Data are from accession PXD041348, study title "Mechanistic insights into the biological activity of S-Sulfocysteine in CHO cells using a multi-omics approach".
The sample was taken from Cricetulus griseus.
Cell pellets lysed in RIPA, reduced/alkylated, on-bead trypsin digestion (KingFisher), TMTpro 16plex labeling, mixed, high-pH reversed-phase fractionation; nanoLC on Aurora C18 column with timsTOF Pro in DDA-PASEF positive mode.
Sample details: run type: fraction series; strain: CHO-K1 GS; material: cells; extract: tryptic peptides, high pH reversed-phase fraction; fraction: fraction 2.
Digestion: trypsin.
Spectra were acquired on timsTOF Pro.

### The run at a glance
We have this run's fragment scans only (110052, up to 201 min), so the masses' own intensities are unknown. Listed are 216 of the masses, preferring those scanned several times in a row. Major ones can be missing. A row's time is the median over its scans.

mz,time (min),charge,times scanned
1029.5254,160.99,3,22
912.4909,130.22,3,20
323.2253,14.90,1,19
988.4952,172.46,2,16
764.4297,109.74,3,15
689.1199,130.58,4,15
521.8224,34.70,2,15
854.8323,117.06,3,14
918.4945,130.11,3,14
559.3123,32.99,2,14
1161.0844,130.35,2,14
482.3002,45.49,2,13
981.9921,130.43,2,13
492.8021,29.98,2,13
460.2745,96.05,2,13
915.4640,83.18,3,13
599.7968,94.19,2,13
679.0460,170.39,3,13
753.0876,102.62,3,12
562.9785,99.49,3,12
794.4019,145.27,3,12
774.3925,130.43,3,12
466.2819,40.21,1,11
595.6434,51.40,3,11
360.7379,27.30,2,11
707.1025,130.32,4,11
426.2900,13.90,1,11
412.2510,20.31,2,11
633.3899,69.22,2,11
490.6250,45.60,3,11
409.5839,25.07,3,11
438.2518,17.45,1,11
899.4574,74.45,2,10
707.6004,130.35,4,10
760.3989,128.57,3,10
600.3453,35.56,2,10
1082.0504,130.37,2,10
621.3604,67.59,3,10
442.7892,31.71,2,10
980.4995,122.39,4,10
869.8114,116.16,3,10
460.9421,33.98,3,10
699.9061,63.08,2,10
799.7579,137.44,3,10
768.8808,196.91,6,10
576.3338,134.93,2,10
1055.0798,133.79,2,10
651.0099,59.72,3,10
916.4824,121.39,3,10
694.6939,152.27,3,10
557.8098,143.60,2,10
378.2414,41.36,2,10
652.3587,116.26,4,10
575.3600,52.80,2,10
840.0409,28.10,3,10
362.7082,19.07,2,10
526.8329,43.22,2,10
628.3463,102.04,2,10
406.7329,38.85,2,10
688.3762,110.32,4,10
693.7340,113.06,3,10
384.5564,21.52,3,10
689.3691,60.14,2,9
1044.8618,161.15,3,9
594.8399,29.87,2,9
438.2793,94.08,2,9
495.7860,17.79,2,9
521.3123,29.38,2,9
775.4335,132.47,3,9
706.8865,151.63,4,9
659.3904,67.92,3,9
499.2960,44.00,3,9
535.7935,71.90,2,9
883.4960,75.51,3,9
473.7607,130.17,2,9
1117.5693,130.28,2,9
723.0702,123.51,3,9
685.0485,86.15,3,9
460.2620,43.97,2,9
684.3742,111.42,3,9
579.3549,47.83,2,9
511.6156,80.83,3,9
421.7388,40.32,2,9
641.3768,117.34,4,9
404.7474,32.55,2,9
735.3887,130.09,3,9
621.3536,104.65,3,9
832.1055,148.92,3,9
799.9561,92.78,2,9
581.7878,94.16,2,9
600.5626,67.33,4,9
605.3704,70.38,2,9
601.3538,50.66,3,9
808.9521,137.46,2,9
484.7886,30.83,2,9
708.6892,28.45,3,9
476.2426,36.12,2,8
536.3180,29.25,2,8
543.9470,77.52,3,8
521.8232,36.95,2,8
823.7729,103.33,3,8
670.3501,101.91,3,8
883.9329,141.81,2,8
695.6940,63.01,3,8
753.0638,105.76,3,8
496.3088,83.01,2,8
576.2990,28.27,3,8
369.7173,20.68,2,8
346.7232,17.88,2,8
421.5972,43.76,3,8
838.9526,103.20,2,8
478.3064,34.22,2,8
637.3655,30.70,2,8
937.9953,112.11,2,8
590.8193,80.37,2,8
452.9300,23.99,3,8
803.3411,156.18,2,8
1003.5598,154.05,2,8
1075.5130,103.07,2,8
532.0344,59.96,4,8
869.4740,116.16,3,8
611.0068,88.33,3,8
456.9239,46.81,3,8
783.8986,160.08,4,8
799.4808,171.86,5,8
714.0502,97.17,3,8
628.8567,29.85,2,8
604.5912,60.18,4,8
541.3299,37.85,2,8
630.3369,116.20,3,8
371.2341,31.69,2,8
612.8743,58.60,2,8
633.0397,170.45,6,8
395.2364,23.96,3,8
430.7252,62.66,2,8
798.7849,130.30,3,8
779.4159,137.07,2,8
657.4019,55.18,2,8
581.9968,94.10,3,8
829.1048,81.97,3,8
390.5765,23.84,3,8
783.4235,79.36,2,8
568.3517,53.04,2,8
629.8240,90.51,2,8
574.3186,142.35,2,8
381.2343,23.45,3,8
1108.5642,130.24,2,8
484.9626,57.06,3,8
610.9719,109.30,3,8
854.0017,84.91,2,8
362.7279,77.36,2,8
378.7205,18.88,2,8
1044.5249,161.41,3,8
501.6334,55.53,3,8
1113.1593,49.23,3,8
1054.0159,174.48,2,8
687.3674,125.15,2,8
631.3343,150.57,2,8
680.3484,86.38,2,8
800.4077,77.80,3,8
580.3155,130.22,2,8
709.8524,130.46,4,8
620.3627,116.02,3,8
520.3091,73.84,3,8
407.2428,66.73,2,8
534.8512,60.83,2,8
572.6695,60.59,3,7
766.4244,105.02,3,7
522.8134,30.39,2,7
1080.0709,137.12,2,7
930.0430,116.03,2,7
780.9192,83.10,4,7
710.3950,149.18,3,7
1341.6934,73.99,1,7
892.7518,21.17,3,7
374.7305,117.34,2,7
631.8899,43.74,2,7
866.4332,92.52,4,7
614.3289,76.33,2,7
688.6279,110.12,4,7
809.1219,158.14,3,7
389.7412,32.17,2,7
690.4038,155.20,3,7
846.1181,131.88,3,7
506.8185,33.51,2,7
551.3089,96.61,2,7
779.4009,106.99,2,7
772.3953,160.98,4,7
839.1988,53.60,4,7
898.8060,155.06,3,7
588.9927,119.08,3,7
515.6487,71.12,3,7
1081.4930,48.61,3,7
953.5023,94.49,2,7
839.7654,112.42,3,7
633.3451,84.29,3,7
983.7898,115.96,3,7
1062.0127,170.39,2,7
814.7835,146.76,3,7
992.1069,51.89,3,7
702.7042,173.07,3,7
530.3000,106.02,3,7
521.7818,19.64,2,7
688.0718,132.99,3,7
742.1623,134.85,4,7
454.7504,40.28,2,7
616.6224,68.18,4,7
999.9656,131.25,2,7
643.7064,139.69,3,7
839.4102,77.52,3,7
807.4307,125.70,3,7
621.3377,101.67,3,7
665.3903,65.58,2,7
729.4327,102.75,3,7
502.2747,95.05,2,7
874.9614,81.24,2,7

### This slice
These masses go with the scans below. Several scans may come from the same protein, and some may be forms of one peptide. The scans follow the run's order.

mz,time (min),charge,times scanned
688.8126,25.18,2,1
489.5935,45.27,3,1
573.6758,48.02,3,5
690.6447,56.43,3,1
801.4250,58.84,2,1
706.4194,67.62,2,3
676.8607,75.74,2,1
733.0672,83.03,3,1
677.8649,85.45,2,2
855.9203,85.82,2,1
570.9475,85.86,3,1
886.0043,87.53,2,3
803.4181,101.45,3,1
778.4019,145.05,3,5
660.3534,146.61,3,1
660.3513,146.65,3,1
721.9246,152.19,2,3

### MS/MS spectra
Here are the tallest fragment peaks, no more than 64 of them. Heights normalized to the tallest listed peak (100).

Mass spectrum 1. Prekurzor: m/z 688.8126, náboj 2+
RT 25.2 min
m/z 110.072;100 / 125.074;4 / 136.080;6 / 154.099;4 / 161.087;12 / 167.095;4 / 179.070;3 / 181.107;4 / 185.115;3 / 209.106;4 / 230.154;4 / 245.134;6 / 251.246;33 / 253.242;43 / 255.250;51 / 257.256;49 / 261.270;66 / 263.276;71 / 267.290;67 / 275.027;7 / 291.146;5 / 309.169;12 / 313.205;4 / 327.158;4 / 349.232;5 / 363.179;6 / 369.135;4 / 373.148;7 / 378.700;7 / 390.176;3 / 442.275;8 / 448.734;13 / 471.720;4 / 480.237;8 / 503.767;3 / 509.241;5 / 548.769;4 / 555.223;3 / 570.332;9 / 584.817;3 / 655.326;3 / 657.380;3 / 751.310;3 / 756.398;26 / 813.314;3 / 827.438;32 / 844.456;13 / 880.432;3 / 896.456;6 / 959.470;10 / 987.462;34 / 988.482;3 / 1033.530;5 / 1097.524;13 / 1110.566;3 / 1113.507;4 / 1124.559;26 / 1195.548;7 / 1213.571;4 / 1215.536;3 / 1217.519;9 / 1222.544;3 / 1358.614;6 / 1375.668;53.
Sequences that fit: {"(tmtpro)-HQADAC(cam)HAY": 0.90}
Fragment ions: 110.072 Imm-H; 987.462 b6; 827.438 b5; 756.398 b4; 959.470 a6; 570.332 b2; 442.275 b1; 378.700 b4^2; 1195.548 b8; 369.135 int. AC(cam)H; 390.176 y3

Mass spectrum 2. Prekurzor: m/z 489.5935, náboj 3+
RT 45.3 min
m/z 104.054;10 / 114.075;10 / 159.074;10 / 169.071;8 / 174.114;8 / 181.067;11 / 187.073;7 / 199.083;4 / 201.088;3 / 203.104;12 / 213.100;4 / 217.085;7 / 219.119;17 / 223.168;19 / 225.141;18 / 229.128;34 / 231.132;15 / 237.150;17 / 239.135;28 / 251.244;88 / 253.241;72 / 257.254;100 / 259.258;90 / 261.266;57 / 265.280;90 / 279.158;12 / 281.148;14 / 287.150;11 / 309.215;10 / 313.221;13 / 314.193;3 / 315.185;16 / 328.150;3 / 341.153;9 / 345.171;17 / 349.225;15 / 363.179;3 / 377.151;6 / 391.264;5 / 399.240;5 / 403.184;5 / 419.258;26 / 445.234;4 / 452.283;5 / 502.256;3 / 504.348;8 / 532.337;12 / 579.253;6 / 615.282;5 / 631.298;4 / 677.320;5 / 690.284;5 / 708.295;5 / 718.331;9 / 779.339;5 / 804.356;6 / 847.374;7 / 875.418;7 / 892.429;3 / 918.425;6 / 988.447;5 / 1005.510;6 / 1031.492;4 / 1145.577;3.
Sequences that fit: {"(tmtpro)-NLAESEGMRR": 0.90}
Fragment ions: 419.258 b1; 532.337 b2; 104.054 Imm-M; 718.331 y6-NH3; 504.348 a2; 847.374 y7-NH3; 918.425 y8-NH3; 1005.510 b7; 391.264 a1; 445.234 y3-NH3; 1031.492 y9-NH3; 631.298 y5-NH3; 502.256 y4-NH3; 314.193 y2-NH3

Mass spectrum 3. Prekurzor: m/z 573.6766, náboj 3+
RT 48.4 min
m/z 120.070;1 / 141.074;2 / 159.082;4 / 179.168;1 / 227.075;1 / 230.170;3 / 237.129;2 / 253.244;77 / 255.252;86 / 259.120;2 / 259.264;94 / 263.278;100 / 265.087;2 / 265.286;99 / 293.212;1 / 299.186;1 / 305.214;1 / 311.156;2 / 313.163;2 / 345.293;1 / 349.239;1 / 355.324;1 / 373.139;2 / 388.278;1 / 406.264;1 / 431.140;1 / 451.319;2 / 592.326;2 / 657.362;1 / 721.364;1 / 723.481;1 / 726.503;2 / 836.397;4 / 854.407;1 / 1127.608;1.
Sequences that fit: {"(tmtpro)-TGEEDK(tmtpro)K(tmtpro)": 0.90}
Fragment ions: 836.397 b5; 451.319 y1; 592.326 b3; 305.214 cleaved tag; 721.364 b4; 406.264 b1

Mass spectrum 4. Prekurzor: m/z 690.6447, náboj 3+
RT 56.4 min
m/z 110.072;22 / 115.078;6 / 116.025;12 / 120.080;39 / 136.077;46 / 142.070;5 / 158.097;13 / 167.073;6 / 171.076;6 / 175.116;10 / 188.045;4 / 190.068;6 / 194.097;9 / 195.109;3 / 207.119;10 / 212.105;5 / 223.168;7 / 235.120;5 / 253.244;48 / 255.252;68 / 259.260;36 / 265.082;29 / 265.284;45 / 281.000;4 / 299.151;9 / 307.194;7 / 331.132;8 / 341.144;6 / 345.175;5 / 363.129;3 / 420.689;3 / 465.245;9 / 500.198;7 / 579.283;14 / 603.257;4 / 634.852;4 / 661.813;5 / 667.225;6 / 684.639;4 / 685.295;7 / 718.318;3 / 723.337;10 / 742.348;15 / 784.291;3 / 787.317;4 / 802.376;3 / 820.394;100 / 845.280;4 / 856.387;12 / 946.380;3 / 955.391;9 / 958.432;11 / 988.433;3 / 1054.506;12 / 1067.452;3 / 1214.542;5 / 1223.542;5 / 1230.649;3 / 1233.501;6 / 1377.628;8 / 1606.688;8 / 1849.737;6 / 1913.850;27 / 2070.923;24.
Sequences that fit: {"(tmtpro)-C(cam)NYNC(cam)PHPNEASFR": 0.99}
Fragment ions: 820.394 y7; 136.077 Imm-Y; 120.080 Imm-F; 110.072 Imm-H; 742.348 b3; 579.283 b2; 1054.506 y9; 856.387 b4; 175.116 y1; 723.337 y6; 465.245 b1; 1233.501 b7-NH3; 341.144 int. PNE; 1214.542 y10; 787.317 b10-NH3^2; 684.639 prec-H2O^3; 802.376 y7-H2O

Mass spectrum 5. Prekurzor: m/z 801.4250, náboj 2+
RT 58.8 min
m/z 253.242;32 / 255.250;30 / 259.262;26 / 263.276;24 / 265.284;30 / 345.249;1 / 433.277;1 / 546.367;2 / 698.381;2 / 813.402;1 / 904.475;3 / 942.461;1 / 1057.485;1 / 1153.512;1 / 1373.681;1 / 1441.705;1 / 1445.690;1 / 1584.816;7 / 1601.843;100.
Sequences that fit: {"(tmtpro)-QLNEDC(cam)SK(tmtpro)": 0.90}
Fragment ions: 904.475 b5; 698.381 y3; 546.367 b2; 942.461 y5; 433.277 b1; 813.402 y4

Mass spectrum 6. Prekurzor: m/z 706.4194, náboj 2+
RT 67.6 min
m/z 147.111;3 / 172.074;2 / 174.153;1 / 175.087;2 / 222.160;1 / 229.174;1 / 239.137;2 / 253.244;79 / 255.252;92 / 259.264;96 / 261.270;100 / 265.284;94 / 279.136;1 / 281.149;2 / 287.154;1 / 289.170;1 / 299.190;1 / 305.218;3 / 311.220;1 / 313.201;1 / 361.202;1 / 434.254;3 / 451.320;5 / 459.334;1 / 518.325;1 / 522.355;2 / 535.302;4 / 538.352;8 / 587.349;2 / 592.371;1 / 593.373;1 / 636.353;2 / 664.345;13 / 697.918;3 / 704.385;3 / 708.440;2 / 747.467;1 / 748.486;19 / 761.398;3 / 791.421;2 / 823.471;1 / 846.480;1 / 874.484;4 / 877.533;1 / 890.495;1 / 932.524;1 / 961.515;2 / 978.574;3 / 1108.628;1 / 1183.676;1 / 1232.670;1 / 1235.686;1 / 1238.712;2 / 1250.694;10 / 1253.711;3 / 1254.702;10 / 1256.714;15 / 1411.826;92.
Sequences that fit: {"(tmtpro)-ETEPISK(tmtpro)": 0.90}
Fragment ions: 1411.826 prec; 748.486 y4; 664.345 b3; 538.352 y2; 451.320 y1; 874.484 b5; 535.302 b2; 434.254 b1; 761.398 b4; 978.574 y6; 961.515 b6; 636.353 a3; 877.533 y5

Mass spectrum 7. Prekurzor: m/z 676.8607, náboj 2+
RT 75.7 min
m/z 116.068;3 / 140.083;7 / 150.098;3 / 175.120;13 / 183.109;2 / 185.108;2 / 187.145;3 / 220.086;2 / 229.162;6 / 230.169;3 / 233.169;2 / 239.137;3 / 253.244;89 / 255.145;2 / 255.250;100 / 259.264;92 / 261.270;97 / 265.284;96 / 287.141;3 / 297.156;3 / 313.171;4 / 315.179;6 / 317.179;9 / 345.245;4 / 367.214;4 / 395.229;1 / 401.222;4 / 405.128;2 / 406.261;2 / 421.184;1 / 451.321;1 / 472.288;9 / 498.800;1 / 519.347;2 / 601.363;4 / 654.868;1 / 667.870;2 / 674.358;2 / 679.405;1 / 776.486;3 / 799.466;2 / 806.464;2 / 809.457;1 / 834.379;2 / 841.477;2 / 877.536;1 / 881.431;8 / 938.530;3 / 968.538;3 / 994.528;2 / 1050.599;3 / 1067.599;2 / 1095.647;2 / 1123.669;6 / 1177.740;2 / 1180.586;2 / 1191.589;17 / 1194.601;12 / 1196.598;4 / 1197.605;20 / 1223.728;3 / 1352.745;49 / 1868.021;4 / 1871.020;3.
Sequences that fit: {"(tmtpro)-TLC(cam)SDLSPR": 0.90}
Fragment ions: 175.120 y1; 472.288 y4; 881.431 b5; 255.145 y2-NH3; 406.261 b1; 994.528 b6; 674.358 y6; 519.347 b2; 834.379 y7

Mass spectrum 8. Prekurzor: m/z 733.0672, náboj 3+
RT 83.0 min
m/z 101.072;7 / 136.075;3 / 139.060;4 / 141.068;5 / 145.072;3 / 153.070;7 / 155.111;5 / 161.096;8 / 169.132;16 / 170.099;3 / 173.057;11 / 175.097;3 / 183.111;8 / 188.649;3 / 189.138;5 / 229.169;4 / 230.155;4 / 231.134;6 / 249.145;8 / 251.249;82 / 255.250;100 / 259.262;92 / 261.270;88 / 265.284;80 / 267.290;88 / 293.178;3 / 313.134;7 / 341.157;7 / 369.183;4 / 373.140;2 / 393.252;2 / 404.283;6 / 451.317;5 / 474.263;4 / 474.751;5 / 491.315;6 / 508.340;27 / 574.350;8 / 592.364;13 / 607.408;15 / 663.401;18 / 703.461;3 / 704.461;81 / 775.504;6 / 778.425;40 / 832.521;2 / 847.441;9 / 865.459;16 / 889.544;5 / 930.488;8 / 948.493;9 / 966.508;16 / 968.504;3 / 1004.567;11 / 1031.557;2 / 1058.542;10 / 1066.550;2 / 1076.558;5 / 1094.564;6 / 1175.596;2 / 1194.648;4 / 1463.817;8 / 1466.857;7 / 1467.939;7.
Sequences that fit: {"(tmtpro)-VSTADSTQVDGGAPVGK(tmtpro)": 0.99}
Fragment ions: 704.461 y4; 778.425 b5; 508.340 y2; 663.401 b4; 865.459 b6; 966.508 b7; 607.408 y3; 592.364 b3; 1004.567 y8; 948.493 b7-H2O; 847.441 b6-H2O; 574.350 b3-H2O; 101.072 Imm-Q; 404.283 b1; 491.315 b2; 1094.564 b8; 775.504 y5; 451.317 y1; 889.544 y7; 1076.558 b8-H2O; 832.521 y6

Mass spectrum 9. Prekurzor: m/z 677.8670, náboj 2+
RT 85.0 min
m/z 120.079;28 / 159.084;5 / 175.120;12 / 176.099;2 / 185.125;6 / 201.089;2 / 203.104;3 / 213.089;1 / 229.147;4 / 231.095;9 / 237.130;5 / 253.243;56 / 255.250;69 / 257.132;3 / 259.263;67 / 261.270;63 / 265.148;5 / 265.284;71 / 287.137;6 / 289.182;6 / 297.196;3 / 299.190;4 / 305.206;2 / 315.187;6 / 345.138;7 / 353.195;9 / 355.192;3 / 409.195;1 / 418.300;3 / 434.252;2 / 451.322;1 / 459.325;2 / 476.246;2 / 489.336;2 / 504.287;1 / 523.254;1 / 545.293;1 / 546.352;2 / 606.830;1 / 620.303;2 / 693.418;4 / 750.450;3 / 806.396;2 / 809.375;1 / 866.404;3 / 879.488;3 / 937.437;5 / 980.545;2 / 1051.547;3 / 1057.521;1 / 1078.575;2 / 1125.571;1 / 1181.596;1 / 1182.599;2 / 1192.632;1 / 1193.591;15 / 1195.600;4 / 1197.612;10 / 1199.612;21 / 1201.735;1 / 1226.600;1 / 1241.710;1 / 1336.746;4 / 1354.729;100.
Sequences that fit: {"(tmtpro)-LAGFGETAER": 0.90}
Fragment ions: 1354.729 prec; 120.079 Imm-F; 175.120 y1; 287.137 y2-NH3; 937.437 y9; 693.418 b4; 750.450 b5; 418.300 b1; 879.488 b6; 866.404 y8; 476.246 y4; 489.336 b2; 546.352 b3; 980.545 b7; 809.375 y7

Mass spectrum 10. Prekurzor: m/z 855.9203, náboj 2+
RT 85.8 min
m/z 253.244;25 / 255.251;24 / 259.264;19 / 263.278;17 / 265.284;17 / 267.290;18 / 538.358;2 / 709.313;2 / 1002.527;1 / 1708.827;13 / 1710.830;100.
Sequences that fit: {"(tmtpro)-C(cam)EDGEMFSK(tmtpro)": 0.90}
Fragment ions: 1710.830 prec; 709.313 b3; 538.358 y2; 1002.527 y6

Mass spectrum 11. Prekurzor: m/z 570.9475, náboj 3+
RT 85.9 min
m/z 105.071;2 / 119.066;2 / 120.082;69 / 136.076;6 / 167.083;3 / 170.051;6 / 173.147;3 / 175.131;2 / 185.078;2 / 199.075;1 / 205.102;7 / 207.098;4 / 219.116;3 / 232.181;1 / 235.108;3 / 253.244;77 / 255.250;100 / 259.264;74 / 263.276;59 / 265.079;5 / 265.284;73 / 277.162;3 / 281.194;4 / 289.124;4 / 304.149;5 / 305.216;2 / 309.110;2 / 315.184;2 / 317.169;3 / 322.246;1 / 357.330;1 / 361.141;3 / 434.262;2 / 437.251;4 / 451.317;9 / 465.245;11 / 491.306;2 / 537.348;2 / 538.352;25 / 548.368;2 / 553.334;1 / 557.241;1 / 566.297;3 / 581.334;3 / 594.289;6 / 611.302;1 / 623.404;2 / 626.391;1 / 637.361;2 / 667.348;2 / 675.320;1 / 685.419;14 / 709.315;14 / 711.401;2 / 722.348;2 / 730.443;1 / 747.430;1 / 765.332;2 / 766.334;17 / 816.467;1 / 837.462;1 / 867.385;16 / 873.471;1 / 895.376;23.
Sequences that fit: {"(tmtpro)-C(cam)EDGEMFSK(tmtpro)": 0.99}
Fragment ions: 120.082 Imm-F; 538.352 y2; 895.376 b5; 766.334 b4; 867.385 a5; 709.315 b3; 685.419 y3; 465.245 b1; 451.317 y1; 594.289 b2; 437.251 a1; 566.297 a2; 305.216 cleaved tag; 816.467 y4

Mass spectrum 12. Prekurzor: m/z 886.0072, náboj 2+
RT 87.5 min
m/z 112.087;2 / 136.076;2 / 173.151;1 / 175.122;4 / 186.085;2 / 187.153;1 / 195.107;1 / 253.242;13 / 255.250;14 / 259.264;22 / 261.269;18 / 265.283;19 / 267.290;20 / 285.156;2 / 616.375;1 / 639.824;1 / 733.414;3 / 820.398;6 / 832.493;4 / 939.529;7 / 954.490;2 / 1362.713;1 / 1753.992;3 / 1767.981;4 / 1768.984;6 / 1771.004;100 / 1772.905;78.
Sequences that fit: {"(tmtpro)-QAGTAVPPEVQTLR": 0.90}
Fragment ions: 1771.004 prec; 939.529 y8; 832.493 b6; 175.122 y1; 733.414 b5; 112.087 Imm-R-NH3; 616.375 y5

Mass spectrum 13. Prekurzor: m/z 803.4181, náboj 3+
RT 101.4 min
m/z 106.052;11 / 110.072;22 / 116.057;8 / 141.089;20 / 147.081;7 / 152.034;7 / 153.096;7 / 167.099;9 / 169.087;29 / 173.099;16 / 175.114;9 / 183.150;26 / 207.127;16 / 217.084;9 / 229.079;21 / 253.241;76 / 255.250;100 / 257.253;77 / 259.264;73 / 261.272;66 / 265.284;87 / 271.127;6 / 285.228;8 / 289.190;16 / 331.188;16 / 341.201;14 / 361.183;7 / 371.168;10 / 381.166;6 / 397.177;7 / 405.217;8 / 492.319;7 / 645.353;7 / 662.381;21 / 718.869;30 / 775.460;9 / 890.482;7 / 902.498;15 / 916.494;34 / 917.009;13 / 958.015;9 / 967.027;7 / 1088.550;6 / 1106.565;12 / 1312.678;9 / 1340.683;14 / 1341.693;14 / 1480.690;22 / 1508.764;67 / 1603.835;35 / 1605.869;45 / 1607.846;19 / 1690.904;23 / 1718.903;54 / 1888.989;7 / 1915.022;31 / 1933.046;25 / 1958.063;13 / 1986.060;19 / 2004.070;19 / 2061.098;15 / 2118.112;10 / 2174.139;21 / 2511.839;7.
Sequences that fit: {"(tmtpro)-ATQGLDSEPHPAPLLTAGGGQS": 0.99}
Fragment ions: 1508.764 b12; 1718.903 b14; 916.494 b15^2; 1915.022 b16-H2O; 1933.046 b16; 1690.904 a14; 110.072 Imm-H; 662.381 b4; 1986.060 b17-H2O; 2004.070 b17; 2061.098 b18; 1341.693 b10 isotope; 1340.683 b10; 1106.565 b8; 2118.112 b19; 217.084 y2-NH3; 958.015 b16-H2O^2; 775.460 b5; 1312.678 a10; 967.027 b16^2; 492.319 int. PAPLL; 645.353 b4-NH3; 890.482 b6; 1088.550 b8-H2O

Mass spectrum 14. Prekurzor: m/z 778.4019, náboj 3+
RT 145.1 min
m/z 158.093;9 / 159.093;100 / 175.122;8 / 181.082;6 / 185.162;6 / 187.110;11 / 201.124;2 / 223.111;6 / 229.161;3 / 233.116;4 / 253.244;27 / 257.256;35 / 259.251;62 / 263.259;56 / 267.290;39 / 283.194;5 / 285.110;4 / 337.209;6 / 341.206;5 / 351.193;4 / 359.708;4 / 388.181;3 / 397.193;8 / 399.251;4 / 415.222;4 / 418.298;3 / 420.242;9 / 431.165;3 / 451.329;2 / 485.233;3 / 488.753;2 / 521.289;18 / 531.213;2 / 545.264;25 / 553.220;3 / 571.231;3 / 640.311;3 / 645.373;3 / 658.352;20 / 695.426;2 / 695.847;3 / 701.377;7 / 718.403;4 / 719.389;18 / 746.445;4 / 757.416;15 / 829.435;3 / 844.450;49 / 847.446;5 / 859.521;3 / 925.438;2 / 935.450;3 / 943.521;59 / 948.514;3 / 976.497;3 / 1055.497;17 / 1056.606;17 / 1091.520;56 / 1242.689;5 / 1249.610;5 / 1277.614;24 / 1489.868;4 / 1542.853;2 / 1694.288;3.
Sequences that fit: {"(tmtpro)-DTPTQEDWLVSVLPEGSR": 0.99}
Fragment ions: 159.093 Imm-W; 943.521 y9; 1091.520 b7; 844.450 y8; 545.264 y5; 1277.614 b8; 658.352 y6; 521.289 b2; 719.389 b4; 1056.606 y10; 757.416 y7; 420.242 b1; 158.093 y1-NH3; 175.122 y1; 701.377 b4-H2O; 1242.689 y11; 847.446 b5; 1249.610 a8; 829.435 b5-H2O; 976.497 b6

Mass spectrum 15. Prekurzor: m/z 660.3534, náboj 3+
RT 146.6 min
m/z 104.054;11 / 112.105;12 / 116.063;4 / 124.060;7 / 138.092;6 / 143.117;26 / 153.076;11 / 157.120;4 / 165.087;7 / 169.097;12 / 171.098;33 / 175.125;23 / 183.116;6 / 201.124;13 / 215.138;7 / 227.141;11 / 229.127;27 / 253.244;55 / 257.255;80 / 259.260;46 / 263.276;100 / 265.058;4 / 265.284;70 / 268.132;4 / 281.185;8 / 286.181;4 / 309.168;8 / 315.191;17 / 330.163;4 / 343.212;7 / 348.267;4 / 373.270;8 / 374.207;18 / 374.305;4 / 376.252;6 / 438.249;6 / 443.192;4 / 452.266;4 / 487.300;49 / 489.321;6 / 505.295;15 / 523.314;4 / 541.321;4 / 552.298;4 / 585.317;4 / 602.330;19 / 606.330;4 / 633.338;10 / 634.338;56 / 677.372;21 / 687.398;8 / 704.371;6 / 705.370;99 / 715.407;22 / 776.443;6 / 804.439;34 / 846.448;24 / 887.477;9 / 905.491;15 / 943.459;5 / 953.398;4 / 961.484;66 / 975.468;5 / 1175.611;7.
Sequences that fit: {"(tmtpro)-AEEAVTLDMLDLGAAR": 0.99}
Fragment ions: 705.370 b4; 961.484 y9; 634.338 b3; 487.300 y5; 804.439 b5; 229.127 y2-NH3; 846.448 y8; 715.407 y7; 602.330 y6; 505.295 b2; 905.491 b6; 104.054 Imm-M; 887.477 b6-H2O; 1175.611 y11; 376.252 b1; 776.443 a5; 943.459 y9-H2O

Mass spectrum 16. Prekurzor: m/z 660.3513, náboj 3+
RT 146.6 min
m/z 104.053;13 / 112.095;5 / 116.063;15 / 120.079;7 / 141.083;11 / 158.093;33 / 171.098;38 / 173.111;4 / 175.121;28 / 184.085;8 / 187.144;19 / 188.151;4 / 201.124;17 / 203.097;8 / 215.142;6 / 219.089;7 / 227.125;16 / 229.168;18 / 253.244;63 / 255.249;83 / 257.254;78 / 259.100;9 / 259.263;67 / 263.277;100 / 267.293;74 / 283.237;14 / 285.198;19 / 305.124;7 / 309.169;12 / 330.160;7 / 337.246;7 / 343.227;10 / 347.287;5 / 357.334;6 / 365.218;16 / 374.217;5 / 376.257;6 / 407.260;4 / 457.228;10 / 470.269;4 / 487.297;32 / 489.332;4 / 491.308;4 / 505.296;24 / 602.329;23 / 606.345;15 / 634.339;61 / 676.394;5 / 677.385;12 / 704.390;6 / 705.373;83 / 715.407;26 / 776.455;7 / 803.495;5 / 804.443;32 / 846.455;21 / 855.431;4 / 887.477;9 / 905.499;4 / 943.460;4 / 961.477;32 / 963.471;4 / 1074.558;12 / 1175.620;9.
The same precursor as scan 15 and at about the same time. Recurring here: scan 15's b5, b6, y5, y6, y7, y8, y9 and y11.
Sequences that fit: {"(tmtpro)-AEEAVTLDMLDLGAAR": 0.99}
Fragment ions: 705.373 b4; 634.339 b3; 158.093 y1-NH3; 961.477 y9; 804.443 b5; 487.297 y5; 175.121 y1; 715.407 y7; 505.296 b2; 602.329 y6; 846.455 y8; 606.345 a3; 104.053 Imm-M; 677.385 a4; 1074.558 y10; 1175.620 y11; 887.477 b6-H2O; 776.455 a5; 376.257 b1; 374.217 y4; 943.460 y9-H2O; 470.269 y5-NH3; 905.499 b6

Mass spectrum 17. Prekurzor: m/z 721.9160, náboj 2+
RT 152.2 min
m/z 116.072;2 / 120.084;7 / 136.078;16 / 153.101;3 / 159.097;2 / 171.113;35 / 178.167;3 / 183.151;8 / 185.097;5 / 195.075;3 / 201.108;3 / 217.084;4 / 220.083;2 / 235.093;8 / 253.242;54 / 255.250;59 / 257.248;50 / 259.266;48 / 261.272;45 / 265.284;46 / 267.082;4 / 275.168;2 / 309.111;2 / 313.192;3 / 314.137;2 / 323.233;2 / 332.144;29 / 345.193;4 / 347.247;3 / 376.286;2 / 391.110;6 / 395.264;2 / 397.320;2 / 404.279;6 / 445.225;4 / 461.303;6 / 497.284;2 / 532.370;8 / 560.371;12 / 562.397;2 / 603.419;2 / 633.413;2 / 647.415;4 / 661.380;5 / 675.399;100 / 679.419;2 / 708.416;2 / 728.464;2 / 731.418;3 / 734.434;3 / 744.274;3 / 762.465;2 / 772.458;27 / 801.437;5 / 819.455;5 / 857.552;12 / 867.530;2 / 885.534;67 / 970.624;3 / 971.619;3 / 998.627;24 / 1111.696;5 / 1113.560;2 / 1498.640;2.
Sequences that fit: {"(tmtpro)-VGVDPLIIPTD": 0.90}
Fragment ions: 675.399 b4; 885.534 b6; 332.144 y3; 772.458 b5; 998.627 b7; 560.371 b3; 532.370 a3; 235.093 y2; 461.303 b2; 404.279 b1; 1111.696 b8; 445.225 y4; 217.084 y2-H2O; 971.619 a7 isotope; 970.624 a7; 867.530 b6-H2O; 376.286 a1; 314.137 y3-H2O

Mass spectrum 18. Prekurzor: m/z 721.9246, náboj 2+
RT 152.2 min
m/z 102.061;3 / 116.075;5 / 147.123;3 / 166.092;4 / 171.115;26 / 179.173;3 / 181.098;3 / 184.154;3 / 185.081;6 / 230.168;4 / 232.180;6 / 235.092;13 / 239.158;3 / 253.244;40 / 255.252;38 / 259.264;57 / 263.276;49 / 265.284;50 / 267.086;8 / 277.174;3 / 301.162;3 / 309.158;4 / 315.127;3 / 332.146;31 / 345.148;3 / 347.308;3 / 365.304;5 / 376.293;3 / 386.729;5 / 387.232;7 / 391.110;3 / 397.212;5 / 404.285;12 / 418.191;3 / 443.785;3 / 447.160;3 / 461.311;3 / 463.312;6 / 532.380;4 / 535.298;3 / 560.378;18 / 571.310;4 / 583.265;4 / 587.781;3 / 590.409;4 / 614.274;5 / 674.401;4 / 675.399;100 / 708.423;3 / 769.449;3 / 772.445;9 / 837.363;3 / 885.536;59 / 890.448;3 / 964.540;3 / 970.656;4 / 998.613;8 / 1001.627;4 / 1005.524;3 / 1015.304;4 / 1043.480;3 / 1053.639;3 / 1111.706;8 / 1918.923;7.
Same precursor as scan 17 and at about the same time. Shared peaks include scan 17's b3, b4, b5, b6, b7, b8, y2 and y3.
Sequences that fit: {"(tmtpro)-VGVDPLIIPTD": 0.99}
Fragment ions: 675.399 b4; 885.536 b6; 332.146 y3; 560.378 b3; 235.092 y2; 404.285 b1; 772.445 b5; 998.613 b7; 1111.706 b8; 532.380 a3; 461.311 b2; 376.293 a1; 964.540 y9-H2O

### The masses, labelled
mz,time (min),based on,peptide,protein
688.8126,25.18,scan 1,(tmtpro)-HQADAC(cam)HAY,Lgmn
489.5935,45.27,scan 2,(tmtpro)-NLAESEGMRR,Xpnpep1
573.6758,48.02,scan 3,(tmtpro)-TGEEDK(tmtpro)K(tmtpro),C3H11orf58
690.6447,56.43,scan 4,(tmtpro)-C(cam)NYNC(cam)PHPNEASFR,CCN family member 1 (A0A8C2MGV3)
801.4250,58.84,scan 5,(tmtpro)-QLNEDC(cam)SK(tmtpro),CCN family member 1 (A0A8C2MGV3)
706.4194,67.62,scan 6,(tmtpro)-ETEPISK(tmtpro),Xpnpep1
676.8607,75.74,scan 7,(tmtpro)-TLC(cam)SDLSPR,Xpnpep1
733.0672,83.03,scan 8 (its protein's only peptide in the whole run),(tmtpro)-VSTADSTQVDGGAPVGK(tmtpro),Epb41l1 (rests on one peptide)
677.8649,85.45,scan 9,(tmtpro)-LAGFGETAER,Lgmn
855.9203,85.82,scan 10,(tmtpro)-C(cam)EDGEMFSK(tmtpro),CCN family member 1 (A0A8C2MGV3)
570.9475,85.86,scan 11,(tmtpro)-C(cam)EDGEMFSK(tmtpro),CCN family member 1 (A0A8C2MGV3)
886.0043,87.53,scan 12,(tmtpro)-QAGTAVPPEVQTLR,Ccdc22
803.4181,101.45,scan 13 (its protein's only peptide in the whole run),(tmtpro)-ATQGLDSEPHPAPLLTAGGGQS,Smpd2 (rests on one peptide)
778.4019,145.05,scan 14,(tmtpro)-DTPTQEDWLVSVLPEGSR,Xpnpep1
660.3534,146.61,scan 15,(tmtpro)-AEEAVTLDMLDLGAAR,"ATP synthase F(1) complex subunit delta, mitochondrial (A0A061I2Y3)"
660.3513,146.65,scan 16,(tmtpro)-AEEAVTLDMLDLGAAR,"ATP synthase F(1) complex subunit delta, mitochondrial (A0A061I2Y3)"
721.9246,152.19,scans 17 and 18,(tmtpro)-VGVDPLIIPTD,Xpnpep1

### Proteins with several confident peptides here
- Scans 1 and 9: 2 peptides of Legumain (Lgmn, G3I1H5). These scans cover residues 50-58 and 361-370 of its 438 residues.
- Scans 2, 6, 7, 14, 17 and 18: 5 peptides of Xaa-Pro aminopeptidase 1 (Xpnpep1, A0A8C2MYB7). These scans cover residues 147-175, 325-333, 371-380 and 663-669 of its 671 residues.
- Scans 4, 5, 10 and 11: 3 peptides of CCN family member 1 (A0A8C2MGV3). These scans cover residues 190-197, 465-473 and 483-496 of its 509 residues.